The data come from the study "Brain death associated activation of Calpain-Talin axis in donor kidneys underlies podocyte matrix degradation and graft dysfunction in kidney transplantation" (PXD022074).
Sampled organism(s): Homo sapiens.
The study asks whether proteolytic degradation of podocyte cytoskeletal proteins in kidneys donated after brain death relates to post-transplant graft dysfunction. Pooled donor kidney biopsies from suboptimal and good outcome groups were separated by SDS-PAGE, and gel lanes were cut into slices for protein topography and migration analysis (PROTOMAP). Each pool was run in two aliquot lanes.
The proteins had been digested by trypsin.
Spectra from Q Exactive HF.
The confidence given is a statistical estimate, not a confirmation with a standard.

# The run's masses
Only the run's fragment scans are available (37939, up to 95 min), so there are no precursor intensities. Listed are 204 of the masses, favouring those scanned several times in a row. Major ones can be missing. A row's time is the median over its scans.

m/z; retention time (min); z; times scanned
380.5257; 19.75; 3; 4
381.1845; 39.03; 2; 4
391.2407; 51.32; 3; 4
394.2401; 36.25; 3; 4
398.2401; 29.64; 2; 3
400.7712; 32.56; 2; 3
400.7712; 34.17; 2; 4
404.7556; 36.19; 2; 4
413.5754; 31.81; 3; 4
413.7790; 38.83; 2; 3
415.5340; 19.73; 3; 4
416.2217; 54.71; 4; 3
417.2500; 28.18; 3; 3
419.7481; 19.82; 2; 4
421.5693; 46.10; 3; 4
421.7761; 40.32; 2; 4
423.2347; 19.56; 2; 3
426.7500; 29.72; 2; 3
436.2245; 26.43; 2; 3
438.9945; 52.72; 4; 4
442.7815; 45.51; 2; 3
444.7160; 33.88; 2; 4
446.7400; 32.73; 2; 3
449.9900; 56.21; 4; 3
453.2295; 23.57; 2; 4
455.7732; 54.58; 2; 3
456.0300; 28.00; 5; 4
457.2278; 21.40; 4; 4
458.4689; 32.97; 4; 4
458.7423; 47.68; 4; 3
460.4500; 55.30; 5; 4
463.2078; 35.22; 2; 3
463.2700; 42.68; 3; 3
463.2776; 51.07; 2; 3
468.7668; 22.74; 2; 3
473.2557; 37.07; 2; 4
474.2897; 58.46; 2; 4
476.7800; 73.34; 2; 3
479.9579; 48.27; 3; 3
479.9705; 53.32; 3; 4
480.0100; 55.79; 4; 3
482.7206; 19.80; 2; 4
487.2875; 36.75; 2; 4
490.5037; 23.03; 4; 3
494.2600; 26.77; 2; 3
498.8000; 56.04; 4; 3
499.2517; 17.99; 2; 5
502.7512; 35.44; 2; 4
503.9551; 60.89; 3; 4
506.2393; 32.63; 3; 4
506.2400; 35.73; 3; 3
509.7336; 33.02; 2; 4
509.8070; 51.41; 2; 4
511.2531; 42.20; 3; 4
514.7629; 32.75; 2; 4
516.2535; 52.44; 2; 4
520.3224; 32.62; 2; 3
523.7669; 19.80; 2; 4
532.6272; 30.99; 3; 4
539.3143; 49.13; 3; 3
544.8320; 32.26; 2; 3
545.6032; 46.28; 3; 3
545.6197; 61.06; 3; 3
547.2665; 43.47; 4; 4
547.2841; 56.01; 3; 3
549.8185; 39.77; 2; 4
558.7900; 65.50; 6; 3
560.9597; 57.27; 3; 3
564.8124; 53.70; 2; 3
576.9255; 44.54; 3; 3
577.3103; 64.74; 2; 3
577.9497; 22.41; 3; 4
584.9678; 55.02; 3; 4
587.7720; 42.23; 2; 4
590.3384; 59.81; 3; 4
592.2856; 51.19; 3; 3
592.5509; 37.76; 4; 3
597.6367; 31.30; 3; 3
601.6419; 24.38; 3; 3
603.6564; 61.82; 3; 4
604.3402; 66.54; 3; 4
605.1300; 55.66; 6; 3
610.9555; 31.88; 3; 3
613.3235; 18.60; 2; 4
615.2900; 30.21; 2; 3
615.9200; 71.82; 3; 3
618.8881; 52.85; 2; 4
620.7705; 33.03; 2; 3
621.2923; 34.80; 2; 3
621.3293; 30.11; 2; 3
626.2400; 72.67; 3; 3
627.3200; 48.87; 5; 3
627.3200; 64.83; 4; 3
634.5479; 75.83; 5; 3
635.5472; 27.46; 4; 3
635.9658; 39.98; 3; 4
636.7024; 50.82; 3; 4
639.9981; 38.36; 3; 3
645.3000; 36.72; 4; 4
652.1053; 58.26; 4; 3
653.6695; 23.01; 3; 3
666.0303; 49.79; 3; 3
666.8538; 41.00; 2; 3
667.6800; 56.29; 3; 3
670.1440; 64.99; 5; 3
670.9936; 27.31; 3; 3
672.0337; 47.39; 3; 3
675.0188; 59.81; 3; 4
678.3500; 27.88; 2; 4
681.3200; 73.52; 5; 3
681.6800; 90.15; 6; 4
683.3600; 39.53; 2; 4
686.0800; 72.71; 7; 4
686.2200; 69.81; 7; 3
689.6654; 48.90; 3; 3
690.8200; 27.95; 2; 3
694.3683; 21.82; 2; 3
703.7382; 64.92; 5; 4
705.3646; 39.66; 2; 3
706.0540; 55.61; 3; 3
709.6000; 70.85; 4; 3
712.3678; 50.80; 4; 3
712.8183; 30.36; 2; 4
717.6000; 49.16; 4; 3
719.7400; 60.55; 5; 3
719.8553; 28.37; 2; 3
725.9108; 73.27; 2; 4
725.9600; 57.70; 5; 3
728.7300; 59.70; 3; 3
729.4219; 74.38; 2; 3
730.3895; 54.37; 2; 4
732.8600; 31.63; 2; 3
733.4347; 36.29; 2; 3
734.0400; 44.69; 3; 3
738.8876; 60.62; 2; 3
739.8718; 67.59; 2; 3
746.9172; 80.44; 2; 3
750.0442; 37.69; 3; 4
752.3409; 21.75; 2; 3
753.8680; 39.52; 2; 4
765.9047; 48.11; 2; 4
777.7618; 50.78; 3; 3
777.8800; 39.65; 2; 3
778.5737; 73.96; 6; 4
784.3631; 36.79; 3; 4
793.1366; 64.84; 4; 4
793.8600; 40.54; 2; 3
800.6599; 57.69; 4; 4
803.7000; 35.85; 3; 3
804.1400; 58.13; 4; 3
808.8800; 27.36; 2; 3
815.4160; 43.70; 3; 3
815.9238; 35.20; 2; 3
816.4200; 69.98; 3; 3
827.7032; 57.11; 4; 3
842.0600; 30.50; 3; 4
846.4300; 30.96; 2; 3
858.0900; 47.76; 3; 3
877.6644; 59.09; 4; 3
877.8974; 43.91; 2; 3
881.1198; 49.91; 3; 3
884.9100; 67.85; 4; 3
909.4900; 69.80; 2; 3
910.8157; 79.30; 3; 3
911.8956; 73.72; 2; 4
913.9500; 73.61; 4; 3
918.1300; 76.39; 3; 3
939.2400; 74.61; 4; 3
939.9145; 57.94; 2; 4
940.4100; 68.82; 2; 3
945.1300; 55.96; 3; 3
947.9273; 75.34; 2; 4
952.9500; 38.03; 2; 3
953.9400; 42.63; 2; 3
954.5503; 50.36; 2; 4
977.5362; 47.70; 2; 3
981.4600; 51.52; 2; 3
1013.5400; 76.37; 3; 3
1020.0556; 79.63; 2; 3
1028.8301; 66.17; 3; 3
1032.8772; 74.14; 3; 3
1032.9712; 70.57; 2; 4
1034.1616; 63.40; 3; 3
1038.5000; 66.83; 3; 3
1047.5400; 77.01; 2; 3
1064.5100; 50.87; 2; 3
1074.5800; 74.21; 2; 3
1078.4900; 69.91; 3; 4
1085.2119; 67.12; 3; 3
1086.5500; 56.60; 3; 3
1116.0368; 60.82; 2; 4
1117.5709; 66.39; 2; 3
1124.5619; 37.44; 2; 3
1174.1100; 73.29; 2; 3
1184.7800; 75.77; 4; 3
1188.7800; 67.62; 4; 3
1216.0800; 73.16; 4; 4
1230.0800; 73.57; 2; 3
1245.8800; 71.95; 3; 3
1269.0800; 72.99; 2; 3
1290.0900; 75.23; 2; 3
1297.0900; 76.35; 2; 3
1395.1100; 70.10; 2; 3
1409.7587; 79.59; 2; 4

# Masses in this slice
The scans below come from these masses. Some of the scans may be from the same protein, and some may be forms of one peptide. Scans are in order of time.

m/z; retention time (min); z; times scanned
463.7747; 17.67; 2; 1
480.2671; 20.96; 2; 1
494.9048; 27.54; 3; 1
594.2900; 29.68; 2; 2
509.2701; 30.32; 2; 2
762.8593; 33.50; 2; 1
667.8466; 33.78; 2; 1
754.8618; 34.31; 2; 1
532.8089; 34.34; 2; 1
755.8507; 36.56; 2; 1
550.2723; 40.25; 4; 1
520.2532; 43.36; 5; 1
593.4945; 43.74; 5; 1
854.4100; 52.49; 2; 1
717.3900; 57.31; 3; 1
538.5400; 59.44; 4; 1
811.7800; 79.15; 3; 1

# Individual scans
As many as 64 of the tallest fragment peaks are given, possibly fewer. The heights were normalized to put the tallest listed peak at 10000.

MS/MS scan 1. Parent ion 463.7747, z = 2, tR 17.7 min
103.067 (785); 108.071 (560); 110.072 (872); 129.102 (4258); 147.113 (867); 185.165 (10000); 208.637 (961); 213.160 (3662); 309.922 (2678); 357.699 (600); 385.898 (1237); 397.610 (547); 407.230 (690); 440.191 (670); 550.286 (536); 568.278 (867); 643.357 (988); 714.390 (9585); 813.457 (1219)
Interpretation: IVASSHGKK
ID confidence: confident, 98%
What each peak is: [(110.07, "immonium H"), (129.10, "y1-H2O"), (147.11, "y1"), (185.17, "a2"), (213.16, "b2"), (357.70, "y7++"), (407.23, "y8++"), (643.36, "y6"), (714.39, "y7"), (813.46, "y8")]

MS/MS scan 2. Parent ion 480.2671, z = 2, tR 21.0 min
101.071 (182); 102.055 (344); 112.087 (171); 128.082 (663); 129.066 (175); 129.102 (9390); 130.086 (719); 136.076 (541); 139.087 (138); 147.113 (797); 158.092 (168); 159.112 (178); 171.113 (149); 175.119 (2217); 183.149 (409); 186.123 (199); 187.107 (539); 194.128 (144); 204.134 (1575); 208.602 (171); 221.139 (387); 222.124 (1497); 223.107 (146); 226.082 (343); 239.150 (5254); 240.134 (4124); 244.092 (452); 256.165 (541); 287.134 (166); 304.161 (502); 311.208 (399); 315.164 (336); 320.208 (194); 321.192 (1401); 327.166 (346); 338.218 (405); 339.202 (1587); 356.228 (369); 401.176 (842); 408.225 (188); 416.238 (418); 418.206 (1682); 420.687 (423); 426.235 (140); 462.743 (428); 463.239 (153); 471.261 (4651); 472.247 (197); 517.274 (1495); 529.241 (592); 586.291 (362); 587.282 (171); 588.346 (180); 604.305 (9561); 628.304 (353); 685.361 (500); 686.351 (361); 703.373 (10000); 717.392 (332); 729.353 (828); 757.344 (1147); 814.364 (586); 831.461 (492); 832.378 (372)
Interpretation: QKVSVNER
ID confidence: confident, 99%
What each peak is: [(101.07, "a1"), (102.06, "immonium E"), (112.09, "immonium R-NH3"), (158.09, "y1-NH3"), (159.11, "int(VS-CO)"), (175.12, "y1"), (187.11, "int(VS)"), (226.08, "int(NE-H2O)"), (239.15, "b2-H2O"), (240.13, "b2-NH3"), (244.09, "int(NE)"), (287.13, "y2-NH3"), (304.16, "y2"), (338.22, "b3-H2O"), (339.20, "b3-NH3"), (356.23, "b3"), (401.18, "y3-NH3"), (416.24, "y7++"), (418.21, "y3"), (426.24, "b4-NH3"), (471.26, "precursor-H2O++"), (517.27, "y4"), (586.29, "y5-H2O"), (587.28, "y5-NH3"), (604.31, "y5"), (685.36, "y6-H2O"), (686.35, "y6-NH3"), (703.37, "y6"), (831.46, "y7")]

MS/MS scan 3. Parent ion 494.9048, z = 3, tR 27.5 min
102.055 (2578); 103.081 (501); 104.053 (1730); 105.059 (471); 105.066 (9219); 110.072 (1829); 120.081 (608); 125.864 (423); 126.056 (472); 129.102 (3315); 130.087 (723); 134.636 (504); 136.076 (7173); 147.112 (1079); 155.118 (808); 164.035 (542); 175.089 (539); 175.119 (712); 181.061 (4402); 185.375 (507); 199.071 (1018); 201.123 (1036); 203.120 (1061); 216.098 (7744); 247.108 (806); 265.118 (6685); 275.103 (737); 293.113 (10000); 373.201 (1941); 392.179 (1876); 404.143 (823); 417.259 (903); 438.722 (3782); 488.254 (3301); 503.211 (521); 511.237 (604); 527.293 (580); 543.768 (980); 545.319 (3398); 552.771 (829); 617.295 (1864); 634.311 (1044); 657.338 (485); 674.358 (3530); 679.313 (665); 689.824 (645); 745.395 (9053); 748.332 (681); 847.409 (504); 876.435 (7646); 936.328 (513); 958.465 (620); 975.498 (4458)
Interpretation: SQYEVMAEQNRK
ID confidence: confident, 99%
What each peak is: [(102.06, "immonium E"), (104.05, "immonium M"), (129.10, "y1-H2O"), (130.09, "y1-NH3"), (136.08, "immonium Y"), (147.11, "y1"), (199.07, "b2-NH3"), (216.10, "b2"), (265.12, "int(YE-CO)"), (275.10, "int(YE-H2O)"), (293.11, "int(YE)"), (373.20, "y6++"), (392.18, "int(YEV)"), (417.26, "y3"), (438.72, "y7++"), (488.25, "y8++"), (543.77, "y9-H2O++"), (545.32, "y4"), (552.77, "y9++"), (634.31, "y10++"), (657.34, "y5-NH3"), (674.36, "y5"), (689.82, "y11-NH3++"), (745.40, "y6"), (876.44, "y7"), (958.47, "y8-NH3"), (975.50, "y8")]

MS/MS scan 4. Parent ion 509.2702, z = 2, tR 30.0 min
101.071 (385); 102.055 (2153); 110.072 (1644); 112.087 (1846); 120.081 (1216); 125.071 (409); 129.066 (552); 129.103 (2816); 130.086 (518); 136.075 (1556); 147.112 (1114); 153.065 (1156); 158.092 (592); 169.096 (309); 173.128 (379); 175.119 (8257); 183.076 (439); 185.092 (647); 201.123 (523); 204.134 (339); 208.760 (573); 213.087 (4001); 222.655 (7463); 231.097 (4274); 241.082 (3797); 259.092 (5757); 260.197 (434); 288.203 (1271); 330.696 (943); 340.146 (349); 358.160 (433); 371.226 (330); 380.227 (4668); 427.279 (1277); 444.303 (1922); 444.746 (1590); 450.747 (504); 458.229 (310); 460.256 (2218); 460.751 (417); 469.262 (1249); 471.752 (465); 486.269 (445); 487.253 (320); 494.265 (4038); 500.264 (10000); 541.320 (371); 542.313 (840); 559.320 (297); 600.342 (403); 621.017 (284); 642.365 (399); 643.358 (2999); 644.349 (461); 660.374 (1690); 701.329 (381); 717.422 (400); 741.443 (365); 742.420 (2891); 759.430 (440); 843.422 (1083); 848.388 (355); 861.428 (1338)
Interpretation: [+42.0106]-SEVTDLRR
ID confidence: probable, 85%
What each peak is: [(102.06, "a1"), (112.09, "immonium R-NH3"), (158.09, "y1-NH3"), (173.13, "int(VT-CO)"), (175.12, "y1"), (201.12, "int(VT)"), (231.10, "a2"), (241.08, "b2-H2O"), (259.09, "b2"), (330.70, "y5++"), (340.15, "b3-H2O"), (358.16, "b3"), (371.23, "y6-H2O++"), (380.23, "y6++"), (427.28, "y3-NH3"), (444.30, "y3"), (444.75, "y7++"), (486.27, "int(TDLR)"), (500.26, "precursor-H2O++"), (541.32, "y4-H2O"), (542.31, "y4-NH3"), (559.32, "y4"), (642.37, "y5-H2O"), (643.36, "y5-NH3"), (660.37, "y5"), (741.44, "y6-H2O"), (742.42, "y6-NH3"), (843.42, "b7")]

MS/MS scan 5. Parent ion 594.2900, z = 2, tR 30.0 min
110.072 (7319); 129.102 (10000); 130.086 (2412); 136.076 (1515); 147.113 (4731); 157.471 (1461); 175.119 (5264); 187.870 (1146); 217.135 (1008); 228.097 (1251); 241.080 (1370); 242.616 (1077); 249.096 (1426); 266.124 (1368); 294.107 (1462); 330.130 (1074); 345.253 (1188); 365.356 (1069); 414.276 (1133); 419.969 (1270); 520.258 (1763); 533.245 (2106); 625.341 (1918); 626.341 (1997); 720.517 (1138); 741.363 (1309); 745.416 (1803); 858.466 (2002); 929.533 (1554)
Interpretation: none found

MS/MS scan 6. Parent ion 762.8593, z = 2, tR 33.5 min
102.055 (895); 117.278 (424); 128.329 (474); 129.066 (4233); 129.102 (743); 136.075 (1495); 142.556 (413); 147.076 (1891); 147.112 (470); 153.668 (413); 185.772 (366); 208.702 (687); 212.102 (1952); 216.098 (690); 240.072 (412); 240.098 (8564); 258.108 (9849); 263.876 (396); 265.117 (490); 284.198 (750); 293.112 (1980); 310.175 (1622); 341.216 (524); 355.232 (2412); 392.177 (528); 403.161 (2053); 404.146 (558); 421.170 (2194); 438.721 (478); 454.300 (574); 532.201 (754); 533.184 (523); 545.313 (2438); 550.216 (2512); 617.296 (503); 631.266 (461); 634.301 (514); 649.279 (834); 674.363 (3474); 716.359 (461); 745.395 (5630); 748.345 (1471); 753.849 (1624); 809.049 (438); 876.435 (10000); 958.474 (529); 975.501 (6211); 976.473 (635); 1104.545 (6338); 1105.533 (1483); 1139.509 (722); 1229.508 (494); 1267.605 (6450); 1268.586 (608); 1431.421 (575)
Against scan 3, the neutral mass is about 42.01 Da heavier. Shared peaks include that scan's y1, y4, y5, y6, y7, y7++, y8 and y10++. Moved by the same mass: scan 3's b2 to 258.11.
Interpretation: [+42.0106]-SQYEVMAEQNRK
ID confidence: likely, 70%
What each peak is: [(102.06, "a1"), (129.10, "y1-H2O"), (136.08, "immonium Y"), (147.11, "y1"), (240.10, "b2-H2O"), (258.11, "b2"), (265.12, "int(YE-CO)"), (293.11, "int(YE)"), (403.16, "b3-H2O"), (404.15, "b3-NH3"), (421.17, "b3"), (438.72, "y7++"), (532.20, "b4-H2O"), (533.18, "b4-NH3"), (545.31, "y4"), (550.22, "b4"), (631.27, "b5-H2O"), (634.30, "y10++"), (649.28, "b5"), (674.36, "y5"), (745.40, "y6"), (753.85, "precursor-H2O++"), (876.44, "y7"), (958.47, "y8-NH3"), (975.50, "y8"), (1104.55, "y9"), (1267.61, "y10")]

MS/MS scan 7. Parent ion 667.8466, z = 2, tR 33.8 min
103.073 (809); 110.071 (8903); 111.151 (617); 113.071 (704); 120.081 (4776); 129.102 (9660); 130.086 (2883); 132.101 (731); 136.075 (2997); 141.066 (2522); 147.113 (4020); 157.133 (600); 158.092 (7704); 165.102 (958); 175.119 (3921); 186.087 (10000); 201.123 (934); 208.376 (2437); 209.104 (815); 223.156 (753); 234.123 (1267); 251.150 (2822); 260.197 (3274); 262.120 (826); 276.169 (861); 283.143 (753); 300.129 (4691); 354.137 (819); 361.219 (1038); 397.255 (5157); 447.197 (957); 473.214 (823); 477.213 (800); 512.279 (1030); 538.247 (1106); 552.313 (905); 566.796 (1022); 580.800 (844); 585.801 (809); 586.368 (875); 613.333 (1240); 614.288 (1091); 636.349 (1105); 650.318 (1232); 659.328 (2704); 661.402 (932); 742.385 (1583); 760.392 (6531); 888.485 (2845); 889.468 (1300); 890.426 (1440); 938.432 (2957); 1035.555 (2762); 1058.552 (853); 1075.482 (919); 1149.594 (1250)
Interpretation: NANFKFTDHLK
ID confidence: confident, 99%
What each peak is: [(110.07, "immonium H"), (120.08, "immonium F"), (129.10, "y1-H2O"), (130.09, "y1-NH3"), (147.11, "y1"), (158.09, "a2"), (186.09, "b2"), (223.16, "int(HL-CO)"), (251.15, "int(HL)"), (260.20, "y2"), (276.17, "int(FK)"), (300.13, "b3"), (354.14, "int(TDH)"), (397.26, "y3"), (447.20, "b4"), (512.28, "y4"), (538.25, "b9++"), (566.80, "y9-NH3++"), (613.33, "y5"), (659.33, "precursor-NH3++"), (742.39, "y6-H2O"), (760.39, "y6"), (888.49, "y7"), (938.43, "b8"), (1035.56, "y8"), (1075.48, "b9"), (1149.59, "y9")]

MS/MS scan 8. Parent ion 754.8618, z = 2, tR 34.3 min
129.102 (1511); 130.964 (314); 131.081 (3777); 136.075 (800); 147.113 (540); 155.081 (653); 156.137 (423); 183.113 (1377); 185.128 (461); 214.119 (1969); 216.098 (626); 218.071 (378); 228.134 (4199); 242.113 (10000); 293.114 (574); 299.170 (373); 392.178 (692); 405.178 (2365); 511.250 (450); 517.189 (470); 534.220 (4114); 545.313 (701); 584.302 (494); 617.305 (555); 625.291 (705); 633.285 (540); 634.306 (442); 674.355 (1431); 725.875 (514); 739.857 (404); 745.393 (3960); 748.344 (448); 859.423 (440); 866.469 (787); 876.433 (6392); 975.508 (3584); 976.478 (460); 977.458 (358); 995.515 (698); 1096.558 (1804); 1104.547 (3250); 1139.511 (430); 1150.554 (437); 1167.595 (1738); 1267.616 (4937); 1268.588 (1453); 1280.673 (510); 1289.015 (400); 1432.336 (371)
Compared with scan 3, this peptide measures about 26.02 Da heavier. Recurring here: scan 3's y1, y4, y5, y6, y7, y8 and y10++. Moved by the same mass: scan 3's b2 to 242.11.
Interpretation: [+26.0157]-SQYEVMAEQNRK
ID confidence: likely, 80%
What each peak is: [(129.10, "y1-H2O"), (136.08, "immonium Y"), (147.11, "y1"), (214.12, "a2"), (242.11, "b2"), (293.11, "int(YE)"), (392.18, "int(YEV)"), (405.18, "b3"), (517.19, "b4-NH3"), (534.22, "b4"), (545.31, "y4"), (633.29, "b5"), (634.31, "y10++"), (674.36, "y5"), (745.39, "y6"), (876.43, "y7"), (975.51, "y8"), (1104.55, "y9"), (1267.62, "y10")]

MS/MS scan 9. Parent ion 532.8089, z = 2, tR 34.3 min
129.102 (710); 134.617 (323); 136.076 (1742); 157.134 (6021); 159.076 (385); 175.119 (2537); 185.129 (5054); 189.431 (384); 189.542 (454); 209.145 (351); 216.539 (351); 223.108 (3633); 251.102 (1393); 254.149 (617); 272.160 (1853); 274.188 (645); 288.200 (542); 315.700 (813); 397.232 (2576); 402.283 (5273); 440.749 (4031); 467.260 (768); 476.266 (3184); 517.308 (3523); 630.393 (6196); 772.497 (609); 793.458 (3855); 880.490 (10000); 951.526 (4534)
Interpretation: LASYLDKVR
ID confidence: confident, 99%
What each peak is: [(136.08, "immonium Y"), (157.13, "a2"), (159.08, "int(AS)"), (175.12, "y1"), (185.13, "b2"), (223.11, "int(SY-CO)"), (251.10, "int(SY)"), (254.15, "b3-H2O"), (272.16, "b3"), (274.19, "y2"), (315.70, "y5++"), (397.23, "y6++"), (402.28, "y3"), (440.75, "y7++"), (467.26, "y8-H2O++"), (476.27, "y8++"), (517.31, "y4"), (630.39, "y5"), (793.46, "y6"), (880.49, "y7"), (951.53, "y8")]

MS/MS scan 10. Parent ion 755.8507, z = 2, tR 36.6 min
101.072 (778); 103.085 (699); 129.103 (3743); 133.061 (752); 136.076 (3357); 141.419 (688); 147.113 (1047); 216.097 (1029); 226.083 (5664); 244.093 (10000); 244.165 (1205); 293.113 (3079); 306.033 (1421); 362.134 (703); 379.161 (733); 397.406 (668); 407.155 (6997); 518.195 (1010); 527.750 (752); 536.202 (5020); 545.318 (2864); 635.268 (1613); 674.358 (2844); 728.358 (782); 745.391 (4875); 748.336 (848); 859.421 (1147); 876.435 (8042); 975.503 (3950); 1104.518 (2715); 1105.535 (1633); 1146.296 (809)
Compared with scan 3, this peptide measures about 27.99 Da heavier. The peaks in common include scan 3's y1, y4, y5, y6, y7 and y8. Shifted by that mass: scan 3's b2 to 244.09.
Interpretation: [+27.9949]-SQYEVMAEQNRK
ID confidence: probable, 90%
What each peak is: [(101.07, "immonium Q"), (129.10, "y1-H2O"), (136.08, "immonium Y"), (147.11, "y1"), (216.10, "a2"), (226.08, "b2-H2O"), (244.09, "b2"), (293.11, "int(YE)"), (379.16, "a3"), (407.16, "b3"), (536.20, "b4"), (545.32, "y4"), (635.27, "b5"), (674.36, "y5"), (745.39, "y6"), (876.44, "y7"), (975.50, "y8")]

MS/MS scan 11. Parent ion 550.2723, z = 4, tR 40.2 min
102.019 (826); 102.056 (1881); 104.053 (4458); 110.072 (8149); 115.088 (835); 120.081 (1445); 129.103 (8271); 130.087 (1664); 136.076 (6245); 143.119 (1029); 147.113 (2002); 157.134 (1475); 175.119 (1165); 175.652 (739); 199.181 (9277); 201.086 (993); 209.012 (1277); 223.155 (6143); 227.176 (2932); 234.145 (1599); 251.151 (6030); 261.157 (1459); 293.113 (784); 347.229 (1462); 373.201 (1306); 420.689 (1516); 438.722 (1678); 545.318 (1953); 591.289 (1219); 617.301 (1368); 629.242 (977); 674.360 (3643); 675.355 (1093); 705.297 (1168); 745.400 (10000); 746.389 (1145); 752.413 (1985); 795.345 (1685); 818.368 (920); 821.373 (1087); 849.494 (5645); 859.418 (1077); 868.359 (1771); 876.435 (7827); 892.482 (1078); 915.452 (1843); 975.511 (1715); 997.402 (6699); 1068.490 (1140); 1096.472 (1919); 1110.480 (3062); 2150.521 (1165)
Against scan 3, this peptide measures about 715.37 Da heavier. The peaks in common include that scan's y1, y4, y5, y6, y6++, y7, y7++ and y8.
Interpretation: ILSDMRSQYEVMAEQNRK
ID confidence: probable, 90%
What each peak is: [(102.06, "immonium E"), (104.05, "immonium M"), (129.10, "y1-H2O"), (130.09, "y1-NH3"), (136.08, "immonium Y"), (147.11, "y1"), (199.18, "a2"), (201.09, "int(AE)"), (227.18, "b2"), (293.11, "int(YE)"), (373.20, "y6++"), (438.72, "y7++"), (545.32, "y4"), (674.36, "y5"), (745.40, "y6"), (859.42, "y7-NH3"), (876.44, "y7"), (975.51, "y8")]

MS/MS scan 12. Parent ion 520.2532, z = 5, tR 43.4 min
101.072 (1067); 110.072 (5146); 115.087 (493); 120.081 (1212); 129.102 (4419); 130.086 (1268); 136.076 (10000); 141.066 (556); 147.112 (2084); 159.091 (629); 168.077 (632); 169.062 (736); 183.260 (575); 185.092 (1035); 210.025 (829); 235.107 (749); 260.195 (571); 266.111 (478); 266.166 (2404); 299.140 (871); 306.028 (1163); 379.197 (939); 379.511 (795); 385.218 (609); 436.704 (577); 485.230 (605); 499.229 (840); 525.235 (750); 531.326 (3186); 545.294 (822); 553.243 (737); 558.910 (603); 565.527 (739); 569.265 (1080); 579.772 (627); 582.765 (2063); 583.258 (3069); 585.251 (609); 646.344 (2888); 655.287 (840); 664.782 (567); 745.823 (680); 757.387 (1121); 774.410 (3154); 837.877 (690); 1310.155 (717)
Interpretation: QGPGPSRDYSHYYTTIQDLRDK
ID confidence: possible, 60%
What each peak is: [(101.07, "a1"), (110.07, "immonium H"), (129.10, "y1-H2O"), (130.09, "y1-NH3"), (136.08, "immonium Y"), (147.11, "y1"), (168.08, "b2-H2O"), (169.06, "b2-NH3"), (185.09, "int(PS)"), (266.11, "b3-NH3"), (266.17, "y4++"), (379.20, "y6-NH3++"), (385.22, "int(DLR)"), (531.33, "y4"), (545.29, "y9++"), (582.77, "b11-H2O++"), (583.26, "b11-NH3++"), (646.34, "y5"), (664.78, "b12-NH3++"), (745.82, "b13-H2O++"), (757.39, "y6-NH3"), (774.41, "y6")]

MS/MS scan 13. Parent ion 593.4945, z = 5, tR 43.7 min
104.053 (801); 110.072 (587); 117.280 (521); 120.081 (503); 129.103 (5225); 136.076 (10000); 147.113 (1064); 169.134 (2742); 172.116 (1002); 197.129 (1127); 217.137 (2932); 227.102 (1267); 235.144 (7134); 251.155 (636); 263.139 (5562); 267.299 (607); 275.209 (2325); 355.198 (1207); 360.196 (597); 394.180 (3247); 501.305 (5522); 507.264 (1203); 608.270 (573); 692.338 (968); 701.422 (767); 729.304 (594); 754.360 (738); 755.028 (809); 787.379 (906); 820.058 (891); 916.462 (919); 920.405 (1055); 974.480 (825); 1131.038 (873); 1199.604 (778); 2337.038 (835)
Interpretation: YVMLPVADQDQC[+57.0215]IRHYEGSTVPEKK
ID confidence: probable, 90%
What each peak is: [(104.05, "immonium M"), (110.07, "immonium H"), (129.10, "y1-H2O"), (136.08, "immonium Y"), (147.11, "y1"), (169.13, "int(PV-CO)"), (197.13, "int(PV)"), (227.10, "int(PE)"), (235.14, "a2"), (251.16, "y4++"), (263.14, "b2"), (275.21, "y2"), (355.20, "int(PEK)"), (394.18, "b3"), (501.31, "y4"), (507.26, "b4"), (692.34, "y17+++"), (701.42, "y6"), (754.36, "y19+++"), (787.38, "y20+++"), (916.46, "y15++"), (1131.04, "y19++")]

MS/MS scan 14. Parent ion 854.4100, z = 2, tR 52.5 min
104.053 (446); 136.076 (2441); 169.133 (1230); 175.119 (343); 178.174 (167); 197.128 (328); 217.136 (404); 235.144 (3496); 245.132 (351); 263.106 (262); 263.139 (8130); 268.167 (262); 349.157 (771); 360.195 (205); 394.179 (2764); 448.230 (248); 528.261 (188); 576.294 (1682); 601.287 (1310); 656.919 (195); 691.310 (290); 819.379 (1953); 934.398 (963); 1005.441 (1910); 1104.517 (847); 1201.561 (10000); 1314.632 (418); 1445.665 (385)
Interpretation: YVMLPVADQDQC[+57.0215]IR
ID confidence: confident, 99%
What each peak is: [(104.05, "immonium M"), (136.08, "immonium Y"), (169.13, "int(PV-CO)"), (175.12, "y1"), (197.13, "int(PV)"), (235.14, "a2"), (245.13, "b2-H2O"), (263.14, "b2"), (268.17, "int(PVA)"), (394.18, "b3"), (448.23, "y3"), (576.29, "y4"), (601.29, "y10++"), (691.31, "y5"), (819.38, "y6"), (934.40, "y7"), (1005.44, "y8"), (1104.52, "y9"), (1201.56, "y10"), (1314.63, "y11"), (1445.67, "y12")]

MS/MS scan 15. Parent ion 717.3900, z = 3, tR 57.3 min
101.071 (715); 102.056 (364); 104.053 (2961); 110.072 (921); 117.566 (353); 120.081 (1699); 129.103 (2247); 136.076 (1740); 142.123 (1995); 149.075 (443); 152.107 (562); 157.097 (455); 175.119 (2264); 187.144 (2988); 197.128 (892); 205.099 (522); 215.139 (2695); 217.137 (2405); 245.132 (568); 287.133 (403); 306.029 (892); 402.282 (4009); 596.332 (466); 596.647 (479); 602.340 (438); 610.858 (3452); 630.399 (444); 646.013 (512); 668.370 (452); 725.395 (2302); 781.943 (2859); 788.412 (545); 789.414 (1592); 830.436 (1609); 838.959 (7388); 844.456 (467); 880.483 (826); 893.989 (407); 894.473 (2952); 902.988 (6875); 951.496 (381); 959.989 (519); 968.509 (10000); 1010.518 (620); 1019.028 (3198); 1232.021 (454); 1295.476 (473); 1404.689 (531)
Interpretation: ITMQNLNDRLASYLDKVR
ID confidence: possible, 45%
Lower-ranked matches: LTMQNLNDRLASYLDKVR (possible, 45%)
These differ only by I and L, which have the same mass.
What each peak is, assuming the first: [(101.07, "immonium Q"), (104.05, "immonium M"), (136.08, "immonium Y"), (175.12, "y1"), (187.14, "a2"), (197.13, "b2-H2O"), (215.14, "b2"), (402.28, "y3"), (602.34, "y10-NH3++"), (610.86, "y10++"), (630.40, "y5"), (668.37, "y11++"), (725.40, "y12++"), (781.94, "y13++"), (830.44, "y14-NH3++"), (838.96, "y14++"), (880.48, "y7"), (893.99, "y15-H2O++"), (894.47, "y15-NH3++"), (902.99, "y15++"), (959.99, "y16-NH3++"), (968.51, "y16++"), (1010.52, "y17-NH3++"), (1019.03, "y17++")]

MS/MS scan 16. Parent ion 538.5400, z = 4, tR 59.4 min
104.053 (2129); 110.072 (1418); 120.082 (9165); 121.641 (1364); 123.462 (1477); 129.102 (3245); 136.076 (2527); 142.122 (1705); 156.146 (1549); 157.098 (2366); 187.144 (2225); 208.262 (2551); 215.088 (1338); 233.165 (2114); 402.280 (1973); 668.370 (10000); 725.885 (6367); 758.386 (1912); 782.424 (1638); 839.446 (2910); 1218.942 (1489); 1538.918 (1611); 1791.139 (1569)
Interpretation: LTMQNLN[+0.9840]DRLASYLDKVR
ID confidence: probable, 85%
Lower-ranked matches: ITMQNLN[+0.9840]DRLASYLDKVR (unlikely, 5%)
These differ only by I and L, which have the same mass.
What each peak is, assuming the first: [(104.05, "immonium M"), (136.08, "immonium Y"), (187.14, "a2"), (402.28, "y3"), (668.37, "y11++"), (725.89, "y12++"), (782.42, "y13++"), (839.45, "y14++")]

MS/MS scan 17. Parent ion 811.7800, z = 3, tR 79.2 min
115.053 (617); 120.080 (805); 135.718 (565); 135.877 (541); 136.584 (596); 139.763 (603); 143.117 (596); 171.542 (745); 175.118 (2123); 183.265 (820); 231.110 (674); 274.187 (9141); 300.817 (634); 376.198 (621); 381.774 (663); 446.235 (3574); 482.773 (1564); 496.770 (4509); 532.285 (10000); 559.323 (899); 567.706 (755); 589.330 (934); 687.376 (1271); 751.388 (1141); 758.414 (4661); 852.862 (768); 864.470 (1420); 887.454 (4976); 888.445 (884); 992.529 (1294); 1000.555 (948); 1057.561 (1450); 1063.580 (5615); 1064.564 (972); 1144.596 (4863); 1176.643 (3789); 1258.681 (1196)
Interpretation: [+26.0157]-FGAQLAHIQALISGIEAQLGDVR
ID confidence: possible, 55%
What each peak is: [(120.08, "immonium F"), (175.12, "y1"), (231.11, "b2"), (274.19, "y2"), (376.20, "b7++"), (446.24, "y4"), (496.77, "b9++"), (532.29, "b10++"), (559.32, "y5"), (687.38, "y6"), (751.39, "b7"), (758.41, "y7"), (864.47, "b8"), (887.45, "y8"), (992.53, "b9"), (1057.56, "y10"), (1063.58, "b10"), (1144.60, "y11"), (1176.64, "b11")]

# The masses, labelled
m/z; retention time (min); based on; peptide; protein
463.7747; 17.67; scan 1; IVASSHGKK; SMARCB1
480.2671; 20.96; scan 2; QKVSVNER; HP
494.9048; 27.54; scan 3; SQYEVMAEQNRK; KRT19 (or a close relative)
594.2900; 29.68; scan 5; unassigned; -
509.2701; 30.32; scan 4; [+42.0106]-SEVTDLRR; KRT19 (or a close relative)
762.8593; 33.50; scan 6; [+42.0106]-SQYEVMAEQNRK (uncertain); KRT19 (or a close relative), if the peptide is right
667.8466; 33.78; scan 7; NANFKFTDHLK; HP
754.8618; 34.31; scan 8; [+26.0157]-SQYEVMAEQNRK (uncertain); KRT19 (or a close relative), if the peptide is right
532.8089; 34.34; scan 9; LASYLDKVR; KRT19 (or a close relative)
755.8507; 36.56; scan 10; [+27.9949]-SQYEVMAEQNRK; KRT19 (or a close relative)
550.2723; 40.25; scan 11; ILSDMRSQYEVMAEQNRK; KRT19 (or a close relative)
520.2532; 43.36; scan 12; QGPGPSRDYSHYYTTIQDLRDK (uncertain); KRT19 (or a close relative), if the peptide is right
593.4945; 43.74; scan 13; YVMLPVADQDQC[+57.0215]IRHYEGSTVPEKK; HP
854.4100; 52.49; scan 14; YVMLPVADQDQC[+57.0215]IR; HP
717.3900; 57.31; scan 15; ITMQNLNDRLASYLDKVR (I or L uncertain); KRT19 (or a close relative)
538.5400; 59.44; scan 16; LTMQNLN[+0.9840]DRLASYLDKVR; KRT19 (or a close relative)
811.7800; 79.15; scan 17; [+26.0157]-FGAQLAHIQALISGIEAQLGDVR (uncertain); KRT19 (or a close relative), if the peptide is right

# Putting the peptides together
- Scans 2, 7, 13 and 14: 4 peptides of Haptoglobin (HP, P00738). These scans cover residues 254-261 and 287-322 of its 406 residues.
- Scans 3, 4, 9, 10, 11, 15 and 16: 6 peptides of Keratin, type I cytoskeletal 19 (KRT19, P08727). These scans cover residues 82-99, 248-265 and 294-301 of its 400 residues. 4 of the peptides could also come from a close relative. Scans 6, 8, 12 and 17 may belong here too.